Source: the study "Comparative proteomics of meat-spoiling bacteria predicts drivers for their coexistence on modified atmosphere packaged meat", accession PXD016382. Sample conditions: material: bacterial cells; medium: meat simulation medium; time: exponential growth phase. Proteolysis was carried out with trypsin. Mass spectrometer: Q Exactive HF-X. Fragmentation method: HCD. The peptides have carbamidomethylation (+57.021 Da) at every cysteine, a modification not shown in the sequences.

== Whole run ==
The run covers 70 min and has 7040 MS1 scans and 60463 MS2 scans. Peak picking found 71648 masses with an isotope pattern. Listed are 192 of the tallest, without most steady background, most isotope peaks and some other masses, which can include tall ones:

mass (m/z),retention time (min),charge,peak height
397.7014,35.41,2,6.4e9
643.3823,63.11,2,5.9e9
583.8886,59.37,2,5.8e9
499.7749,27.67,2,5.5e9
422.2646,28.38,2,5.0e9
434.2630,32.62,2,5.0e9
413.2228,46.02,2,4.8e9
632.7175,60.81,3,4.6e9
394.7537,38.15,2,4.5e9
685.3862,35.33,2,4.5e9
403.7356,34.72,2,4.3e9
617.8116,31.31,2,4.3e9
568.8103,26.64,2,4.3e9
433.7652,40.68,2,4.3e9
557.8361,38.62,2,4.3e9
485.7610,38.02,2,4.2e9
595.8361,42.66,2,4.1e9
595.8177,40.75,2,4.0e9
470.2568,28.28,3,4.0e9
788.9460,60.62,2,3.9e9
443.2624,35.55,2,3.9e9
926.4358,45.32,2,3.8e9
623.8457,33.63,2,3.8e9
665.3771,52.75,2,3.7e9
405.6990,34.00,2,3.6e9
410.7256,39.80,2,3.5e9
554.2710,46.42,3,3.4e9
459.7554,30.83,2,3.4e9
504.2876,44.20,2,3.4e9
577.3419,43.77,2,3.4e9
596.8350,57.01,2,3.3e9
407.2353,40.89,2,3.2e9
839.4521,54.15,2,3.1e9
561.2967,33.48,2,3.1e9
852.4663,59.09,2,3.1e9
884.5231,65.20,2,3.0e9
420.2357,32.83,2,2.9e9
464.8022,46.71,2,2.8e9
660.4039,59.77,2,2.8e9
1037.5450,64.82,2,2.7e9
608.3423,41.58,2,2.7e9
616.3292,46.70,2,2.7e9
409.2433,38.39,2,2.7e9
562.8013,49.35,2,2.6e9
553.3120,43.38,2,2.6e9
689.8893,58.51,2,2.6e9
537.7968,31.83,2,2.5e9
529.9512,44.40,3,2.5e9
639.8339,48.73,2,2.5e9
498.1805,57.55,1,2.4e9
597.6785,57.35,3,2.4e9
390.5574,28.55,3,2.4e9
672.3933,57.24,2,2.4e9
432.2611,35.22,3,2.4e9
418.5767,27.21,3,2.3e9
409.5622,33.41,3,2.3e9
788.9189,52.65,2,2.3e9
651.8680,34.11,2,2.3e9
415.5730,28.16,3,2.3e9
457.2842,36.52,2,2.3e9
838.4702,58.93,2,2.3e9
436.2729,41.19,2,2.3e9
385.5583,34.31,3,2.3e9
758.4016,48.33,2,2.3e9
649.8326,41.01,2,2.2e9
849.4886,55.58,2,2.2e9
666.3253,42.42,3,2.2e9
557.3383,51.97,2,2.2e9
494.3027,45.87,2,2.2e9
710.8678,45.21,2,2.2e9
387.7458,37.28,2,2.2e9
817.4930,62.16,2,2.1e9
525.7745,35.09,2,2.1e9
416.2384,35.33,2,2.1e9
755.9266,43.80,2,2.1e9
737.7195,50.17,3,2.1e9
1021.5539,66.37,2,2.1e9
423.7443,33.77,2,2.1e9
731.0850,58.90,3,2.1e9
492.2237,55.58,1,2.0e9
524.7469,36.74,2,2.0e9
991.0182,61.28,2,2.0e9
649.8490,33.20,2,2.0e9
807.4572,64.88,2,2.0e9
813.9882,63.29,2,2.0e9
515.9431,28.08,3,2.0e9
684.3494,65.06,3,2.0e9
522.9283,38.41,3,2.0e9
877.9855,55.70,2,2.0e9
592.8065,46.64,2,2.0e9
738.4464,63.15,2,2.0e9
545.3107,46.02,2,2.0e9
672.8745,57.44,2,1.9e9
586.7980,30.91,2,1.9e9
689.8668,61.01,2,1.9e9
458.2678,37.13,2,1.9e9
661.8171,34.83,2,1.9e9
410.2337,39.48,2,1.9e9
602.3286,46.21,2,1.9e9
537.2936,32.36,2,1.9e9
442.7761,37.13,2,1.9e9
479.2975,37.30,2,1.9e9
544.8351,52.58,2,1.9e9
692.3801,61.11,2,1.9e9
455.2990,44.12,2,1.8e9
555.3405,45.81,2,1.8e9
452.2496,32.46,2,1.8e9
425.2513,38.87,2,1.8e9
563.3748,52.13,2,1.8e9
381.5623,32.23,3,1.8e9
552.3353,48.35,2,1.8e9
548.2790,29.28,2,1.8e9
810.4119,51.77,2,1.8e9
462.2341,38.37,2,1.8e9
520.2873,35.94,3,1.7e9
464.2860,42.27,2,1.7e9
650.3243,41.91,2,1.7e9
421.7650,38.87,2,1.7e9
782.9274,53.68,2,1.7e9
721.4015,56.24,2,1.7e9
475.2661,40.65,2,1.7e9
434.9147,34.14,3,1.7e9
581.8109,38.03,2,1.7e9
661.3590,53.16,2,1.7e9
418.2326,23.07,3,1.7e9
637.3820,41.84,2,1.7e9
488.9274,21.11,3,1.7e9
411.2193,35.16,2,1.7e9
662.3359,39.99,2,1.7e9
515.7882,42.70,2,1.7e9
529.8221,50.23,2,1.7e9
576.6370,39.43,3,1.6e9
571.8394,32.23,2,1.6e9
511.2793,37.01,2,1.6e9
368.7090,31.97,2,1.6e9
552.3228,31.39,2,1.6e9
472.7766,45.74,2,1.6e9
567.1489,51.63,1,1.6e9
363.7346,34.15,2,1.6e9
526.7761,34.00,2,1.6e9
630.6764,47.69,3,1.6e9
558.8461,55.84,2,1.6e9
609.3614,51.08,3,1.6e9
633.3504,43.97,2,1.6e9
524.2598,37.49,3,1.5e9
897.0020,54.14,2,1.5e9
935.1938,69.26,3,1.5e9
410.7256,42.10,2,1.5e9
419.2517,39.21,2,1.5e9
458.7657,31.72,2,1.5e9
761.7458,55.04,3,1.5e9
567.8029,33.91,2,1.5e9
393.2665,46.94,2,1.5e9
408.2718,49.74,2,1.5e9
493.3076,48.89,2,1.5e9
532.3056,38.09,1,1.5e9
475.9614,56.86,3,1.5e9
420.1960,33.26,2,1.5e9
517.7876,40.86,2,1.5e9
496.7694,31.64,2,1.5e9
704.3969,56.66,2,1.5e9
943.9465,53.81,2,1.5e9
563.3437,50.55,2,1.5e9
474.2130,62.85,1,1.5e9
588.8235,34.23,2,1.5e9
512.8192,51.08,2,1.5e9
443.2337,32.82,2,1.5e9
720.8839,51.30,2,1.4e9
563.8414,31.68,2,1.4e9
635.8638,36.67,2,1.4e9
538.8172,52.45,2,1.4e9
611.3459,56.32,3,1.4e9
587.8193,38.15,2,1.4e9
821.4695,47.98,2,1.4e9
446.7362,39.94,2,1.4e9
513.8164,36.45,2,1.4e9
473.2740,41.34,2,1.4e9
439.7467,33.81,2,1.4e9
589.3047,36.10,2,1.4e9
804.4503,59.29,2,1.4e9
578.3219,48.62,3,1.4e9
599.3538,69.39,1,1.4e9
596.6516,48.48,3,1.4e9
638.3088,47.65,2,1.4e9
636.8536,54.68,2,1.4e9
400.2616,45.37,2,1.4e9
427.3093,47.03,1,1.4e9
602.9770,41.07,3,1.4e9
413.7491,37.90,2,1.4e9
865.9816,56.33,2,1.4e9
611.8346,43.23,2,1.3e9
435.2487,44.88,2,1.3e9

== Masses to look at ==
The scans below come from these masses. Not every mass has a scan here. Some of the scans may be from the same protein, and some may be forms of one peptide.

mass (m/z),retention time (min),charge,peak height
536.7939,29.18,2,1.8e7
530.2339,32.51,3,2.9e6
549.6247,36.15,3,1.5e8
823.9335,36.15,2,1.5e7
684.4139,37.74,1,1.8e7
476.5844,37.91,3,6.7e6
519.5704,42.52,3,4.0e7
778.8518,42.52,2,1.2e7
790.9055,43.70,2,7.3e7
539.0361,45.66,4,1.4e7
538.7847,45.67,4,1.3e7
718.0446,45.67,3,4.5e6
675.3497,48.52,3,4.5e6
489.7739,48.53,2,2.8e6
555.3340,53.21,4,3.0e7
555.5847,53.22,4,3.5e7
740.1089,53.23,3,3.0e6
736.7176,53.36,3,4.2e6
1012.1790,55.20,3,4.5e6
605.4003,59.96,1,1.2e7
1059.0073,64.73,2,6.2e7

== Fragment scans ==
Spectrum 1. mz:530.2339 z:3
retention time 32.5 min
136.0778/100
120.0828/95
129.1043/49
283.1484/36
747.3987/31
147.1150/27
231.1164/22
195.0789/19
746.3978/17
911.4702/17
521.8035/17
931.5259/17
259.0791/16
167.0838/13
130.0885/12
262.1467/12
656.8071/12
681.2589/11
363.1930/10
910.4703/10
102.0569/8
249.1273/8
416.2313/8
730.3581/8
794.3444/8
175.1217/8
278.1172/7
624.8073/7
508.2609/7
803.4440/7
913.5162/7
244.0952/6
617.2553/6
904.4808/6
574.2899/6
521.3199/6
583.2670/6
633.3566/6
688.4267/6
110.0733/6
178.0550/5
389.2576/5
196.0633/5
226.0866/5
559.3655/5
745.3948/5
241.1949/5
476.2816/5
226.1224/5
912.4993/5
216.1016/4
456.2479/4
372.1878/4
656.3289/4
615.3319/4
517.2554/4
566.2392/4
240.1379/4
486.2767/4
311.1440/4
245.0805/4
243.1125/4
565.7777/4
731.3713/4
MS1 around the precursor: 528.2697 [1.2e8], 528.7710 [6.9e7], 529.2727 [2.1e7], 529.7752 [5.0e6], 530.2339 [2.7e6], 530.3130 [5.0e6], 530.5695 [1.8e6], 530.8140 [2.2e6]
Assignment: EM[Oxidation]FNEKLDDEM[Oxidation]R
ID confidence: 90%
From: Peptide chain release factor 1 (prfA, A0A1D2KDG6)
Peak assignments: {"y1": 175.1217, "y4": 566.2392, "y5": 681.2589, "y6": 794.3444, "y9^2": 583.2670, "y10^2": 656.8071, "y5-64": 617.2553, "y10-64^2": 624.8073, "b2-18": 259.0791, "a1": 102.0569, "imm. F": 120.0828}

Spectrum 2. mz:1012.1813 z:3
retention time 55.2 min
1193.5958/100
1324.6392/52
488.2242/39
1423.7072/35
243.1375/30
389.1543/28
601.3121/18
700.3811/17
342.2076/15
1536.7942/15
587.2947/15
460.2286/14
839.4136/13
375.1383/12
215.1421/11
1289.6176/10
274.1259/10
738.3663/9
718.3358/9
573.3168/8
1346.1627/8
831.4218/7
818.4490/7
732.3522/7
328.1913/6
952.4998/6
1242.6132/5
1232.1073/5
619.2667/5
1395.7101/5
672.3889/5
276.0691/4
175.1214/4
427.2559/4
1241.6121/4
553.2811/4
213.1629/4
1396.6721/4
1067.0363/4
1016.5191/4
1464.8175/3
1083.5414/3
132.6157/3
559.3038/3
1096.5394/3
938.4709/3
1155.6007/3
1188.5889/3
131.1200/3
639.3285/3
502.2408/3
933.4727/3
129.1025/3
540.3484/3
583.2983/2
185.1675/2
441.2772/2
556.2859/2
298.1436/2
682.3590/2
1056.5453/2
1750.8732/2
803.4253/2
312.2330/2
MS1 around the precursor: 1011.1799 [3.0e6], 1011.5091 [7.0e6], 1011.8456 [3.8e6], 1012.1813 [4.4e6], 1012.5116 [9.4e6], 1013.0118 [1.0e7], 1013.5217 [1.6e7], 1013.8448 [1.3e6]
Assignment: IEVLDSN[Deamidated]ETGVGGYKEVSAMITGQGAYSR via the M+2 peak
ID confidence: 85%
From: Peptide chain release factor 1 (prfA, A0A1D2KDG6)
Peak assignments: {"y1": 175.1214, "y5": 553.2811, "y7": 738.3663, "y8": 839.4136, "y9": 952.4998, "y10": 1083.5414, "y12": 1241.6121, "y23^2": 1188.5889, "y25^2": 1289.6176, "y26^2": 1346.1627, "b2": 243.1375, "b3": 342.2076, "b24-17^2": 1232.1073, "a2": 215.1421, "y12 13C": 1242.6132}

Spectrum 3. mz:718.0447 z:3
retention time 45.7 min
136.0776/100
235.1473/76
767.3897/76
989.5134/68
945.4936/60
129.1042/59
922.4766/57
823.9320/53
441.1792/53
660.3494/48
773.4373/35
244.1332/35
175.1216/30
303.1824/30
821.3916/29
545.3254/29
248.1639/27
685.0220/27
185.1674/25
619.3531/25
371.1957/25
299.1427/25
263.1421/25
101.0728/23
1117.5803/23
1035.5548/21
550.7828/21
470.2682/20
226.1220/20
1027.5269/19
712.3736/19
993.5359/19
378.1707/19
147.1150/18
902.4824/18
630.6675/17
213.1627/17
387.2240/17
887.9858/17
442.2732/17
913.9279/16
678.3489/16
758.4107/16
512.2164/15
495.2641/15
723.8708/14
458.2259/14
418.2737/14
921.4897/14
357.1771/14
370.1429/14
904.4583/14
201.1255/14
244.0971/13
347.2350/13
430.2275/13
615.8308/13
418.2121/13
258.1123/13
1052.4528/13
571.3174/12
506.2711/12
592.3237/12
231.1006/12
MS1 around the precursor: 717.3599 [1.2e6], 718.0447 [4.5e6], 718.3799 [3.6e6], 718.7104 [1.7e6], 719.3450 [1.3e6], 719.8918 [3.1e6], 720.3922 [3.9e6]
Assignment: VYDKISSEIQSEIDQNRK
ID confidence: 99%
From: Peptide chain release factor 1 (prfA, A0A1D2KDG6)
Peak assignments: {"y1": 147.1150, "y4": 545.3254, "y5": 660.3494, "y6": 773.4373, "y6^2": 387.2240, "y7": 902.4824, "y8": 989.5134, "y8^2": 495.2641, "y9": 1117.5803, "y10^2": 615.8308, "y12^2": 723.8708, "y13^2": 767.3897, "y14^2": 823.9320, "y15^2": 887.9858, "y15^3": 592.3237, "y16^2": 945.4936, "y16^3": 630.6675, "y17^3": 685.0220, "b2": 263.1421, "b3": 378.1707, "b4": 506.2711, "b5": 619.3531, "b9": 1035.5548, "y1-18": 129.1042, "y9-17^2": 550.7828, "b8-18": 904.4583, "a2": 235.1473, "p-17^3": 712.3736, "internal-IS": 201.1255, "internal-DQ": 244.0971, "internal-DK": 244.1332, "internal-EIQ": 371.1957, "imm. Q": 101.0728, "imm. Y": 136.0776}

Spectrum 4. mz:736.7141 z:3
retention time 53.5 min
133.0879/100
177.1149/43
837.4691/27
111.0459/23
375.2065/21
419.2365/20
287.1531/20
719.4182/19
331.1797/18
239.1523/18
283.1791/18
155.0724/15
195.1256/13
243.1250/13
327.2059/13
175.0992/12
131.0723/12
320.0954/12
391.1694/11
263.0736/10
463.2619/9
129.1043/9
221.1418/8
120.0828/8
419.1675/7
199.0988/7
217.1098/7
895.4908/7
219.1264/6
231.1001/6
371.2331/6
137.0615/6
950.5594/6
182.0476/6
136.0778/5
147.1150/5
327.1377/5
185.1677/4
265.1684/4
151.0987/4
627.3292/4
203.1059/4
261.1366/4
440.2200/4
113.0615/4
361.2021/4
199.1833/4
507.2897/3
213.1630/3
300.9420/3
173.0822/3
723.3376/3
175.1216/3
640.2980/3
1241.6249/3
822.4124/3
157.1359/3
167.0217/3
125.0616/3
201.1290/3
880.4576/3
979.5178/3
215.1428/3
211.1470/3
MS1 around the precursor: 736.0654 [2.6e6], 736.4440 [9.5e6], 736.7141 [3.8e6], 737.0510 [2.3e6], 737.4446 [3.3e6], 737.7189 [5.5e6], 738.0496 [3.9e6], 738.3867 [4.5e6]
Assignment: DM[Oxidation]GVPNDIAETVIPLGANTHK
ID confidence: 90%
From: Dicarboxylate/amino acid:cation symporter (CNY62_04585, A0A1D2LYH1)
Peak assignments: {"y1": 147.1150, "y6": 627.3292, "y8": 837.4691, "y8^2": 419.2365, "y9": 950.5594, "y17^2": 895.4908, "b2": 263.0736, "b3": 320.0954, "b4": 419.1675, "y1-18": 129.1043, "a4": 391.1694}

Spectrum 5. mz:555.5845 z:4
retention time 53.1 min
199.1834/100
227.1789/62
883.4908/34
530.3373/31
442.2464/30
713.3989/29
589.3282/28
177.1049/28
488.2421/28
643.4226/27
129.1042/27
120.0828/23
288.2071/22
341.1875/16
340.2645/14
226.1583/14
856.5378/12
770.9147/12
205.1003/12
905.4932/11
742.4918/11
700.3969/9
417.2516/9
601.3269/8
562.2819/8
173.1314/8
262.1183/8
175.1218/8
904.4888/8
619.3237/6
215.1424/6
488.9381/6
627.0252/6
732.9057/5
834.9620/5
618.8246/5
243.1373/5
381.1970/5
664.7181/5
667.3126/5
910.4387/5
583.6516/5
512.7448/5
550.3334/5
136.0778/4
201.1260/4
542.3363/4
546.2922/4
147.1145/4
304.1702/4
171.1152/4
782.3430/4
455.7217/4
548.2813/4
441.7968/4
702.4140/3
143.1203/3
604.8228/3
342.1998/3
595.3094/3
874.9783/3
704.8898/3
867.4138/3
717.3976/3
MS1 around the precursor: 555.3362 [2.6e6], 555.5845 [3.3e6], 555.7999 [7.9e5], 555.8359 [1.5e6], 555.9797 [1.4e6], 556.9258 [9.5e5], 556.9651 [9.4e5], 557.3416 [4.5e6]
Assignment: ILLLPKDPNDDKNVIIEIR via the M+1 peak
ID confidence: 99%
From: Peptide chain release factor 1 (prfA, A0A1D2KDG6)
Peak assignments: {"y1": 175.1218, "y2": 288.2071, "y3": 417.2516, "y4": 530.3373, "y5": 643.4226, "y6": 742.4918, "y7": 856.5378, "y9^2": 550.3334, "y12^2": 713.3989, "y13^2": 770.9147, "y14^2": 834.9620, "y15^2": 883.4908, "y15^3": 589.3282, "y16^3": 627.0252, "y17^3": 664.7181, "y18^3": 702.4140, "b2": 227.1789, "b3": 340.2645, "y12-17^2": 704.8898, "y15-17^2": 874.9783, "a2": 199.1834, "internal-IE-28": 215.1424, "internal-PK": 226.1583, "internal-IE": 243.1373, "internal-PKD": 341.1875, "internal-PKDPND": 667.3126}

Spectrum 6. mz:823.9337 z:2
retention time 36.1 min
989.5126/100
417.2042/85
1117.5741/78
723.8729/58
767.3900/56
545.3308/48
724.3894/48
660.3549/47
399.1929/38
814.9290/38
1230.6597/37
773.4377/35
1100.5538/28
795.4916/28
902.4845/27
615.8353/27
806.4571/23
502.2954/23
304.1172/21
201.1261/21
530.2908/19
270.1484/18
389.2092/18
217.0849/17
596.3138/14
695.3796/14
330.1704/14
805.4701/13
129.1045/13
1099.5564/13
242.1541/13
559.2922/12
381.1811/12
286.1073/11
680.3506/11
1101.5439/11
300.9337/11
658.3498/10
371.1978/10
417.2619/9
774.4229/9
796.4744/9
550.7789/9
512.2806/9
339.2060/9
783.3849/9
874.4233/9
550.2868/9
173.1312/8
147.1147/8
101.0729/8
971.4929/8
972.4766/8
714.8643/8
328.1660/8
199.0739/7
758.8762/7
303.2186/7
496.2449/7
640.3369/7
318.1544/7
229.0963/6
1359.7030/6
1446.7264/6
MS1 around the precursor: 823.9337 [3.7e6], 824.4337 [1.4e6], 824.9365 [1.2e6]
Against scan 3, this peptide measures about 505.26 Da lighter. Recurring here: scan 3's y5, y6, y7, y8, y9, y10^2, y12^2 and y13^2. Shifted by that mass: that scan's b9 to 530.2908 (b5 here).
Assignment: ISSEIQSEIDQNRK
ID confidence: 99%
From: Peptide chain release factor 1 (prfA, A0A1D2KDG6)
Peak assignments: {"y1": 147.1147, "y2": 303.2186, "y3": 417.2619, "y5": 660.3549, "y6": 773.4377, "y7": 902.4845, "y8": 989.5126, "y9": 1117.5741, "y9^2": 559.2922, "y10": 1230.6597, "y10^2": 615.8353, "y11": 1359.7030, "y11^2": 680.3506, "y12": 1446.7264, "y12^2": 723.8729, "y13^2": 767.3900, "b2": 201.1261, "b4": 417.2042, "b5": 530.2908, "b6": 658.3498, "b8": 874.4233, "y1-18": 129.1045, "y9-18": 1099.5564, "y9-17": 1100.5538, "y9-18^2": 550.2868, "y9-17^2": 550.7789, "y12-18^2": 714.8643, "y13-17^2": 758.8762, "b3-18": 270.1484, "b4-18": 399.1929, "b5-18": 512.2806, "b6-18": 640.3369, "a2": 173.1312, "a4": 389.2092, "a5": 502.2954, "p-18^2": 814.9290, "internal-SE-18": 199.0739, "internal-SE": 217.0849, "internal-IQ": 242.1541, "internal-SSE-18": 286.1073, "internal-SSE": 304.1172, "internal-SEI": 330.1704, "internal-EIQ": 371.1978, "imm. Q": 101.0729}

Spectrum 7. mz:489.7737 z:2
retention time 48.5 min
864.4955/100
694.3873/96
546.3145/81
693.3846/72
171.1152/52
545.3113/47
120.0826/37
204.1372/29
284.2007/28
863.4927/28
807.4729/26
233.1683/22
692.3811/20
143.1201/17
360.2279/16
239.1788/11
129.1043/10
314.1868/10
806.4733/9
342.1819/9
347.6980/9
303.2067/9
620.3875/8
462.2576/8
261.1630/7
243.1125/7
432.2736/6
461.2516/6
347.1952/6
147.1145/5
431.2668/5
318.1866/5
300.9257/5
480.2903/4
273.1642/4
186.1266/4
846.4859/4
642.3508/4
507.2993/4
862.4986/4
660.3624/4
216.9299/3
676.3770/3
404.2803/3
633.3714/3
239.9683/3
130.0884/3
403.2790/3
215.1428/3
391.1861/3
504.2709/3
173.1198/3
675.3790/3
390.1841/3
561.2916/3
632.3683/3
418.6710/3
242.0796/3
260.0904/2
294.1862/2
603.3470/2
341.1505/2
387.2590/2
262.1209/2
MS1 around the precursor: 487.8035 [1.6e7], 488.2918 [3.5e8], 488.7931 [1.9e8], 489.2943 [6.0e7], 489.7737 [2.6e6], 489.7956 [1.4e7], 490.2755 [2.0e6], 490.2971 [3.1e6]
Assignment: DGSVIGGVFK
ID confidence: 90%
From: Dicarboxylate/amino acid:cation symporter (CNY62_04585, A0A1D2LYH1)
Peak assignments: {"y1": 147.1145, "y2": 294.1862, "y5": 507.2993, "y6": 620.3875, "y7^2": 360.2279, "y8": 806.4733, "y9": 863.4927, "b3": 260.0904, "y1-18": 129.1043, "y1-17": 130.0884, "y6-17": 603.3470, "y9-17": 846.4859, "b3-18": 242.0796, "b4-18": 341.1505, "imm. F": 120.0826}

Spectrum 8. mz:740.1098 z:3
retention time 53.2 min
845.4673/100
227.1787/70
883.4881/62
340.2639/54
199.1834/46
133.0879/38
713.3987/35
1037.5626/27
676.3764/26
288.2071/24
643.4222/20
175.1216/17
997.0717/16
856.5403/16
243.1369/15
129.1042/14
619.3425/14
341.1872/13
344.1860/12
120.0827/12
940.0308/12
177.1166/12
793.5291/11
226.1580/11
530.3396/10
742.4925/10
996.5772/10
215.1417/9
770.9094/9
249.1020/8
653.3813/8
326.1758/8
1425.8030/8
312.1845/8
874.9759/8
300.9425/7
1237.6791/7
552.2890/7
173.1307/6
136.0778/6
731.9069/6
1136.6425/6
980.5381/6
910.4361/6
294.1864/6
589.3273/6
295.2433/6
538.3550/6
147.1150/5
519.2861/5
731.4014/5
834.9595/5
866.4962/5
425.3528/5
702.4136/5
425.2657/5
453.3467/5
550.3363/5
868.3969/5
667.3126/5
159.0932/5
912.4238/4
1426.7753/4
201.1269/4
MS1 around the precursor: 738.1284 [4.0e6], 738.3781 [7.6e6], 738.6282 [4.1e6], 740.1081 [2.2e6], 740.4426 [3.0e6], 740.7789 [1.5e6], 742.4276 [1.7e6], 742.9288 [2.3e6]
Assignment: ILLLPKDPNDDKNVIIEIR
ID confidence: 99%
From: Peptide chain release factor 1 (prfA, A0A1D2KDG6)
Peak assignments: {"y1": 175.1216, "y2": 288.2071, "y4": 530.3396, "y5": 643.4222, "y6": 742.4925, "y7": 856.5403, "y9^2": 550.3363, "y12^2": 713.3987, "y13^2": 770.9094, "y14^2": 834.9595, "y15^2": 883.4881, "y16^2": 940.0308, "y17^2": 996.5772, "y18^3": 702.4136, "b2": 227.1787, "b3": 340.2639, "b4": 453.3467, "b7": 793.5291, "y15-17^2": 874.9759, "a2": 199.1834, "a4": 425.3528, "internal-IE-28": 215.1417, "internal-PK": 226.1580, "internal-IE": 243.1369, "internal-PKD": 341.1872, "internal-PKDPN": 552.2890, "internal-PKDPND": 667.3126, "y17^2 13C": 997.0717}

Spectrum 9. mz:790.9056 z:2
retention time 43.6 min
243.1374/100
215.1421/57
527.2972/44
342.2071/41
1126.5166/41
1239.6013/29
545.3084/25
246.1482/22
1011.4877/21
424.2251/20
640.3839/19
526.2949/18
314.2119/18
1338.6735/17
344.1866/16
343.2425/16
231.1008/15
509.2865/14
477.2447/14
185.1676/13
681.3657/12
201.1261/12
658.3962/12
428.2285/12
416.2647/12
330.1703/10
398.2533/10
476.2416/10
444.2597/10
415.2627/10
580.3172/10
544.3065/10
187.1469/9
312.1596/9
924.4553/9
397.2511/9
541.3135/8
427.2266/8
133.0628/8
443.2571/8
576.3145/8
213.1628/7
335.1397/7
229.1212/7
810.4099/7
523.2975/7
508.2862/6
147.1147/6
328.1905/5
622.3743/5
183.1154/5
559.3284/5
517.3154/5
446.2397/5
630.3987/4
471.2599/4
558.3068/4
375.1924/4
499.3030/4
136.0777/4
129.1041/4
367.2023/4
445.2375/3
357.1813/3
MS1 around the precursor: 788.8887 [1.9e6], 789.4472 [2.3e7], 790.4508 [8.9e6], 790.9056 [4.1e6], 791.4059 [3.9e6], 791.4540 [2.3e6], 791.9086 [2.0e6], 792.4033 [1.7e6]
Assignment: IEVLDSNETGVGGYK
ID confidence: 99%
From: Peptide chain release factor 1 (prfA, A0A1D2KDG6)
Peak assignments: {"y1": 147.1147, "y3": 367.2023, "y4": 424.2251, "y5": 523.2975, "y6": 580.3172, "y7": 681.3657, "y8": 810.4099, "y9": 924.4553, "y10": 1011.4877, "y11": 1126.5166, "y12": 1239.6013, "y13": 1338.6735, "b2": 243.1374, "b3": 342.2071, "y1-18": 129.1041, "a2": 215.1421, "a3": 314.2119, "internal-VL-28": 185.1676, "internal-EV-28": 201.1261, "internal-VL": 213.1628, "internal-EV": 229.1212, "internal-ET": 231.1008, "internal-VLD": 328.1905, "imm. Y": 136.0777}

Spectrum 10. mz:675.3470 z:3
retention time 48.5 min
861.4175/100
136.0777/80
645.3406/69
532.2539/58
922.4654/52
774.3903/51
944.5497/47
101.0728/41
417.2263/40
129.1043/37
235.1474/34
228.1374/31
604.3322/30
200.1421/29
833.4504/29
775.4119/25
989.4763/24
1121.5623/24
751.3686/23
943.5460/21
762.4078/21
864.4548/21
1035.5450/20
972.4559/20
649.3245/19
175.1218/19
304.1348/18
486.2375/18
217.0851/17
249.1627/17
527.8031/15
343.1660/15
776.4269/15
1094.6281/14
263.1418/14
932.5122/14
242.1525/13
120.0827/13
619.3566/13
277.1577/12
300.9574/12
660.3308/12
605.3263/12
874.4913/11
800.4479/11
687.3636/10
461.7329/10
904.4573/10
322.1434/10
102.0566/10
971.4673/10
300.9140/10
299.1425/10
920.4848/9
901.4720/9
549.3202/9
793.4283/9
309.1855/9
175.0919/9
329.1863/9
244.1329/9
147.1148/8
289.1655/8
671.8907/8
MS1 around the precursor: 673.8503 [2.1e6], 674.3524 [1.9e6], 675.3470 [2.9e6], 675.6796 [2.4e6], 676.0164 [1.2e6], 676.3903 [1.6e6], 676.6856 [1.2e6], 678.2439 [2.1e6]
Against scan 3, the neutral mass is about 128.09 Da lighter. Recurring here: scan 3's b2, b5 and b9. Moved by the same mass: scan 3's y4 to 417.2263 (y3 here), y5 to 532.2539 (y4 here), y6 to 645.3406 (y5 here), y7 to 774.3903 (y6 here), y8 to 861.4175 (y7 here).
Assignment: VYDKISSEIQSEIDQNR
ID confidence: 99%
From: Peptide chain release factor 1 (prfA, A0A1D2KDG6)
Peak assignments: {"y1": 175.1218, "y2": 289.1655, "y3": 417.2263, "y4": 532.2539, "y5": 645.3406, "y6": 774.3903, "y7": 861.4175, "y8": 989.4763, "b2": 263.1418, "b5": 619.3566, "b7": 793.4283, "b8": 922.4654, "b8^2": 461.7329, "b9": 1035.5450, "y8-18": 971.4673, "y8-17": 972.4559, "y8-18^2": 486.2375, "y13-17^2": 751.3686, "b7-18": 775.4119, "b8-18": 904.4573, "a2": 235.1474, "internal-SE": 217.0851, "internal-IQ": 242.1525, "internal-DK": 244.1329, "internal-IQS": 329.1863, "imm. Q": 101.0728, "imm. E": 102.0566, "imm. Y": 136.0777}

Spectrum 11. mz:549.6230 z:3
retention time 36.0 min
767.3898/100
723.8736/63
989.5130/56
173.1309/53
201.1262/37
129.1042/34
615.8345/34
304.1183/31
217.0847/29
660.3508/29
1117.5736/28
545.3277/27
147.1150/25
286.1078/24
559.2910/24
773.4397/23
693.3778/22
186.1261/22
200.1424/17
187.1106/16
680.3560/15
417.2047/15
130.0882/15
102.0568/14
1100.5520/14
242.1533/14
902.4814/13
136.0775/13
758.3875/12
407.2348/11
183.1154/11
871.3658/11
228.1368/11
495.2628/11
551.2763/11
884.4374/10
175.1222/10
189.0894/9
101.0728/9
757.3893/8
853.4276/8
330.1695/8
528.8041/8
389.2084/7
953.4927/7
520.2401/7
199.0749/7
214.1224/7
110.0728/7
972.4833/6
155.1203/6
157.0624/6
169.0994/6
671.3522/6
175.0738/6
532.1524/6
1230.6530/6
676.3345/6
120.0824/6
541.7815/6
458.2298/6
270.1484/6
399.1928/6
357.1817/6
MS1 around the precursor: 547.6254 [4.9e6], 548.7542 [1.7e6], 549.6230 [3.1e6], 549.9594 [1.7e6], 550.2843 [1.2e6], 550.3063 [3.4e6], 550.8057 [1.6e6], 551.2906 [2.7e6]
Same neutral mass as scan 6, at another charge and at about the same time. The peaks in common include that scan's y8, y9, y9^2, y10, y10^2, y11^2, y12^2 and y13^2.
Assignment: ISSEIQSEIDQNRK
ID confidence: 99%
From: Peptide chain release factor 1 (prfA, A0A1D2KDG6)
Peak assignments: {"y1": 147.1150, "y4": 545.3277, "y5": 660.3508, "y6": 773.4397, "y7": 902.4814, "y8": 989.5130, "y8^2": 495.2628, "y9": 1117.5736, "y9^2": 559.2910, "y10": 1230.6530, "y10^2": 615.8345, "y11^2": 680.3560, "y12^2": 723.8736, "y13^2": 767.3898, "b2": 201.1262, "b4": 417.2047, "y1-18": 129.1042, "y1-17": 130.0882, "y8-17": 972.4833, "y9-17": 1100.5520, "y11-18^2": 671.3522, "y13-18^2": 758.3875, "b2-18": 183.1154, "b3-18": 270.1484, "b4-18": 399.1928, "a2": 173.1309, "a4": 389.2084, "internal-SS-18": 157.0624, "internal-SS": 175.0738, "internal-SE-28": 189.0894, "internal-SE-18": 199.0749, "internal-SE": 217.0847, "internal-IQ": 242.1533, "internal-SSE-18": 286.1078, "internal-SSE": 304.1183, "internal-SEI": 330.1695, "internal-IDQ": 357.1817, "internal-SEIQ": 458.2298, "imm. Q": 101.0728, "imm. E": 102.0568}

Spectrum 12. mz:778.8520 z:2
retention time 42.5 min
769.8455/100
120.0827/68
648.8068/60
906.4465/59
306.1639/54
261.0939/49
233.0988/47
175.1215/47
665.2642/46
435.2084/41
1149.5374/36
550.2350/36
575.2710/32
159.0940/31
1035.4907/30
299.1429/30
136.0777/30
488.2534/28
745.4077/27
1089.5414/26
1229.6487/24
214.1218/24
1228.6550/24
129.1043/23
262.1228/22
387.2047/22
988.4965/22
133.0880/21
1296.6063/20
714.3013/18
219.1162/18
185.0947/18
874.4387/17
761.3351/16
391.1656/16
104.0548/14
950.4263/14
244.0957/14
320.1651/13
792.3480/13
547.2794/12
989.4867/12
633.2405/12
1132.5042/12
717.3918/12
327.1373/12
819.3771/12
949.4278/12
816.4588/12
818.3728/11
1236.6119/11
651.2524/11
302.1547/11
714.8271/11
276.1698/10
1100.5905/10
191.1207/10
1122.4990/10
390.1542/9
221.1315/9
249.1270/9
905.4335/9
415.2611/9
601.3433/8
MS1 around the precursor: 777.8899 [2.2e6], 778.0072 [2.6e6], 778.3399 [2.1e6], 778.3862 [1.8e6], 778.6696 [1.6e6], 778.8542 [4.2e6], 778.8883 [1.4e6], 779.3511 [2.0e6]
Assignment: EMFNEKLDDEMR
ID confidence: 99%
From: Peptide chain release factor 1 (prfA, A0A1D2KDG6)
Peak assignments: {"y1": 175.1215, "y2": 306.1639, "y3": 435.2084, "y4": 550.2350, "y5": 665.2642, "y7": 906.4465, "y8": 1035.4907, "y9": 1149.5374, "y9^2": 575.2710, "y10": 1296.6063, "y10^2": 648.8068, "b2": 261.0939, "b5": 651.2524, "b9": 1122.4990, "y9-17": 1132.5042, "b3-18": 390.1542, "b5-18": 633.2405, "b6-18": 761.3351, "a2": 233.0988, "p-18^2": 769.8455, "internal-NE": 244.0957, "internal-FN": 262.1228, "internal-FNE": 391.1656, "imm. M": 104.0548, "imm. F": 120.0827}
Looks chimeric with: FATFTNEGNNAITR (2+, m/z 778.39): b2 219.1162, y2 276.1698, b3 320.1651, y7 745.4077, y9 988.4965, y10 1089.5414, y11 1236.6119

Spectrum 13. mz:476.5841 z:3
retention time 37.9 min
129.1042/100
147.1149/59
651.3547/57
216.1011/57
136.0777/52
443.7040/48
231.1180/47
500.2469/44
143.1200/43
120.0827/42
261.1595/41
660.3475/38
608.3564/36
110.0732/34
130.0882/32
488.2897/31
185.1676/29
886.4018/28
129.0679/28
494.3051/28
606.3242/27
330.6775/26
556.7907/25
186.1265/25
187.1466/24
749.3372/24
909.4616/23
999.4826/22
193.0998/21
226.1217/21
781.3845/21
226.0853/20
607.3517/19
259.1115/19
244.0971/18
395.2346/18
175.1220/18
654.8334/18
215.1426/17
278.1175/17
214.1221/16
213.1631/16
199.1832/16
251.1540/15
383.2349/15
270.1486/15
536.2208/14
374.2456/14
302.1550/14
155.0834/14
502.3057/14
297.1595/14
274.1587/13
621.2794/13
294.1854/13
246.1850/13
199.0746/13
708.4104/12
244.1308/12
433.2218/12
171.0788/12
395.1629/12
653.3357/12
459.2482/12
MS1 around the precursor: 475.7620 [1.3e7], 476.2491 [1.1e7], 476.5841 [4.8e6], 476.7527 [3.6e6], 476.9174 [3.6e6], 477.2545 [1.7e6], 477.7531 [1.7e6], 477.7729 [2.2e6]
Assignment: KGEIEMKCLYR via the M+1 peak
ID confidence: 35%
From: Phage tail tip lysozyme (RAK27_08505, A0AAW9JQF9, Carnobacterium maltaromaticum), if the peptide is right
Peak assignments: {"y1": 175.1220, "y7": 999.4826, "y7^2": 500.2469, "y8^2": 556.7907, "b2": 186.1265, "b3-18": 297.1595, "b5-18^2": 270.1486, "imm. Y": 136.0777}

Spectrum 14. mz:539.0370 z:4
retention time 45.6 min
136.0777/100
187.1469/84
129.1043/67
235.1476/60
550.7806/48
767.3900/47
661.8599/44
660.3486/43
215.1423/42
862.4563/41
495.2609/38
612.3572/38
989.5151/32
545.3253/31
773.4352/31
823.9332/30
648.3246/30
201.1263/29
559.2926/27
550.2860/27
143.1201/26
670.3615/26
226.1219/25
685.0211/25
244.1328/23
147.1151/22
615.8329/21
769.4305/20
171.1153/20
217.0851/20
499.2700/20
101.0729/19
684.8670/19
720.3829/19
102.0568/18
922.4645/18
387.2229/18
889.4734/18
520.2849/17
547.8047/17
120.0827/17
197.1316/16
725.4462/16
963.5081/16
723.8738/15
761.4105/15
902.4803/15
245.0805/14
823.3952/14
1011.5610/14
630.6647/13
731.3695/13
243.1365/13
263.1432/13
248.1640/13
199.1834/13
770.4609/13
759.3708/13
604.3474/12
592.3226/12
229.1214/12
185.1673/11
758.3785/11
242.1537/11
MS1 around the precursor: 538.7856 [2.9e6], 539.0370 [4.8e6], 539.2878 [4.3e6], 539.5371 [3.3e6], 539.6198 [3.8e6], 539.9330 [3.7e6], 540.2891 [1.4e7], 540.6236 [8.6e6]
Assignment: VYDKISSEIQSEIDQNRK via the M+1 peak
ID confidence: 99%
From: Peptide chain release factor 1 (prfA, A0A1D2KDG6)
Peak assignments: {"y1": 147.1151, "y4": 545.3253, "y5": 660.3486, "y6": 773.4352, "y6^2": 387.2229, "y7": 902.4803, "y8": 989.5151, "y8^2": 495.2609, "y9^2": 559.2926, "y10^2": 615.8329, "y12^2": 723.8738, "y13^2": 767.3900, "y14^2": 823.9332, "y15^3": 592.3226, "y16^3": 630.6647, "y17^3": 685.0211, "b2": 263.1432, "b8": 922.4645, "y1-18": 129.1043, "y9-18^2": 550.2860, "y9-17^2": 550.7806, "y13-18^2": 758.3785, "a2": 235.1476, "internal-IS": 201.1263, "internal-EI-28": 215.1423, "internal-SE": 217.0851, "internal-ID": 229.1214, "internal-IQ": 242.1537, "internal-EI": 243.1365, "internal-DK": 244.1328, "internal-YDKI": 520.2849, "imm. Q": 101.0729, "imm. E": 102.0568, "imm. Y": 136.0777}

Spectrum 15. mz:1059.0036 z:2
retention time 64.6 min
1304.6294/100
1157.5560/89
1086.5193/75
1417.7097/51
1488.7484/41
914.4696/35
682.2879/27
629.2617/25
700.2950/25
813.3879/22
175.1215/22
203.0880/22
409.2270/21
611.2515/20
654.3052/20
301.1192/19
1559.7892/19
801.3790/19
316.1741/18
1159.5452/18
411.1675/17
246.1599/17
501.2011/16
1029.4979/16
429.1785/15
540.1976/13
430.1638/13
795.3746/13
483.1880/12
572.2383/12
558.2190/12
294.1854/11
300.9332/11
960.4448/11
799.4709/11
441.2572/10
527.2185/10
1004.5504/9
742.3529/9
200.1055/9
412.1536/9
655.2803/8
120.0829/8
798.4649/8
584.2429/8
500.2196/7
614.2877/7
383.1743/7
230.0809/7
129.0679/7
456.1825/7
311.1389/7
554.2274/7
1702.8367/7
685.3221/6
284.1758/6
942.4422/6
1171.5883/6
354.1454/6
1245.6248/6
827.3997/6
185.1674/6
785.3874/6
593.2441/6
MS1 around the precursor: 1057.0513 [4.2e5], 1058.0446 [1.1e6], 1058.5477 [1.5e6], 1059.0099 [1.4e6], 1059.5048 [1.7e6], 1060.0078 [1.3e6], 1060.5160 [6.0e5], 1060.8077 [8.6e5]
Assignment: GAAGGDEAALFAGDLFNMYAR
ID confidence: 99%
From: Peptide chain release factor 1 (prfA, A0A1D2KDG6)
Peak assignments: {"y1": 175.1215, "y2": 246.1599, "y3": 409.2270, "y5": 654.3052, "y6": 801.3790, "y7": 914.4696, "y8": 1029.4979, "y9": 1086.5193, "y10": 1157.5560, "y11": 1304.6294, "y12": 1417.7097, "y13": 1488.7484, "y14": 1559.7892, "b2": 129.0679, "b3": 200.1055, "b6": 429.1785, "b7": 558.2190, "b8": 629.2617, "b9": 700.2950, "b10": 813.3879, "b11": 960.4448, "b6-18": 411.1675, "b8-18": 611.2515, "b9-18": 682.2879, "b10-18": 795.3746, "b11-18": 942.4422, "a10": 785.3874, "internal-GGD": 230.0809, "internal-AGGD": 301.1192, "imm. F": 120.0829}

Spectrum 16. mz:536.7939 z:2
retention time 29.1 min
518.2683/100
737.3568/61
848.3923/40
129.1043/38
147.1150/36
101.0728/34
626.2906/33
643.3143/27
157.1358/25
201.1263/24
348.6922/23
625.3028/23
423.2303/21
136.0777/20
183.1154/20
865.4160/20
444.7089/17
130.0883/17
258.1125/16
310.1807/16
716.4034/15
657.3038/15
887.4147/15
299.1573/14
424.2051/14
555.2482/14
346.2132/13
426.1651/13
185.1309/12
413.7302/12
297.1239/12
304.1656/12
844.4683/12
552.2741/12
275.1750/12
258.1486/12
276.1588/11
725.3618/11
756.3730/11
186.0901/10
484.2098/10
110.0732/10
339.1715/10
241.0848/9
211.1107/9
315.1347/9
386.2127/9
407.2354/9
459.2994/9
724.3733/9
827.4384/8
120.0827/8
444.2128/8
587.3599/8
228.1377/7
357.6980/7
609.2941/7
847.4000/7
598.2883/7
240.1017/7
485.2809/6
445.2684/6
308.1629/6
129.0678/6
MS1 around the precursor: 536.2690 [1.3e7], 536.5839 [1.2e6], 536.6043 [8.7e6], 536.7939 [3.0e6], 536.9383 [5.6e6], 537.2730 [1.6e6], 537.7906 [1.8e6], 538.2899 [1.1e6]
Assignment: EVQEQLAGAK
ID confidence: 99%
From: Peptide chain release factor 1 (prfA, A0A1D2KDG6)
Peak assignments: {"y1": 147.1150, "y3": 275.1750, "y4": 346.2132, "y5": 459.2994, "y6": 587.3599, "y7": 716.4034, "y8": 844.4683, "y1-18": 129.1043, "y1-17": 130.0883, "y3-17": 258.1486, "y8-17": 827.4384, "y8-18^2": 413.7302, "b2-18": 211.1107, "b3-18": 339.1715, "a2": 201.1263, "imm. Q": 101.0728}

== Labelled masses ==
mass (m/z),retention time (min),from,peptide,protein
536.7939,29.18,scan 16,EVQEQLAGAK,prfA
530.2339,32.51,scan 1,EM[Oxidation]FNEKLDDEM[Oxidation]R,prfA
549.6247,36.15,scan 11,ISSEIQSEIDQNRK,prfA
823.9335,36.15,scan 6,ISSEIQSEIDQNRK,prfA
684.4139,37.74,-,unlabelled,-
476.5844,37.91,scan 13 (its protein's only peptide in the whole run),KGEIEMKCLYR via the M+1 peak (only a guess),"Phage tail tip lysozyme (A0AAW9JQF9), if the peptide is right (rests on one peptide)"
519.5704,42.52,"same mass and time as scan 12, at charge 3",EMFNEKLDDEMR,prfA
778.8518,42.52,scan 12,EMFNEKLDDEMR,prfA
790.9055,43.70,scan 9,IEVLDSNETGVGGYK,prfA
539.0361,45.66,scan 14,VYDKISSEIQSEIDQNRK via the M+1 peak,prfA
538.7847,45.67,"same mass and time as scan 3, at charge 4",VYDKISSEIQSEIDQNRK,prfA
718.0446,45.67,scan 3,VYDKISSEIQSEIDQNRK,prfA
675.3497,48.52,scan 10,VYDKISSEIQSEIDQNR,prfA
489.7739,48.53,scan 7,DGSVIGGVFK,Dicarboxylate/amino acid:cation symporter (A0A1D2LYH1)
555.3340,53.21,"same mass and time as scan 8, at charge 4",ILLLPKDPNDDKNVIIEIR,prfA
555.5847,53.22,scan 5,ILLLPKDPNDDKNVIIEIR via the M+1 peak,prfA
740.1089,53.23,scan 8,ILLLPKDPNDDKNVIIEIR,prfA
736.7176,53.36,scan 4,DM[Oxidation]GVPNDIAETVIPLGANTHK,Dicarboxylate/amino acid:cation symporter (A0A1D2LYH1)
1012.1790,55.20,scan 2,IEVLDSN[Deamidated]ETGVGGYKEVSAMITGQGAYSR via the M+2 peak,prfA
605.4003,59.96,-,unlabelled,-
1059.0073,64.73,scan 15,GAAGGDEAALFAGDLFNMYAR,prfA

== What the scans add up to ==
- Scans 1, 2, 3, 5, 6, 8, 9, 10, 11, 12, 14, 15 and 16: 9 peptides of Peptide chain release factor 1 (prfA, A0A1D2KDG6). These scans cover residues 53-74, 97-136, 145-173 and 276-293 of its 356 residues.
- Scans 4 and 7: 2 peptides of Dicarboxylate/amino acid:cation symporter (CNY62_04585, A0A1D2LYH1). These scans cover residues 282-312 of its 417 residues.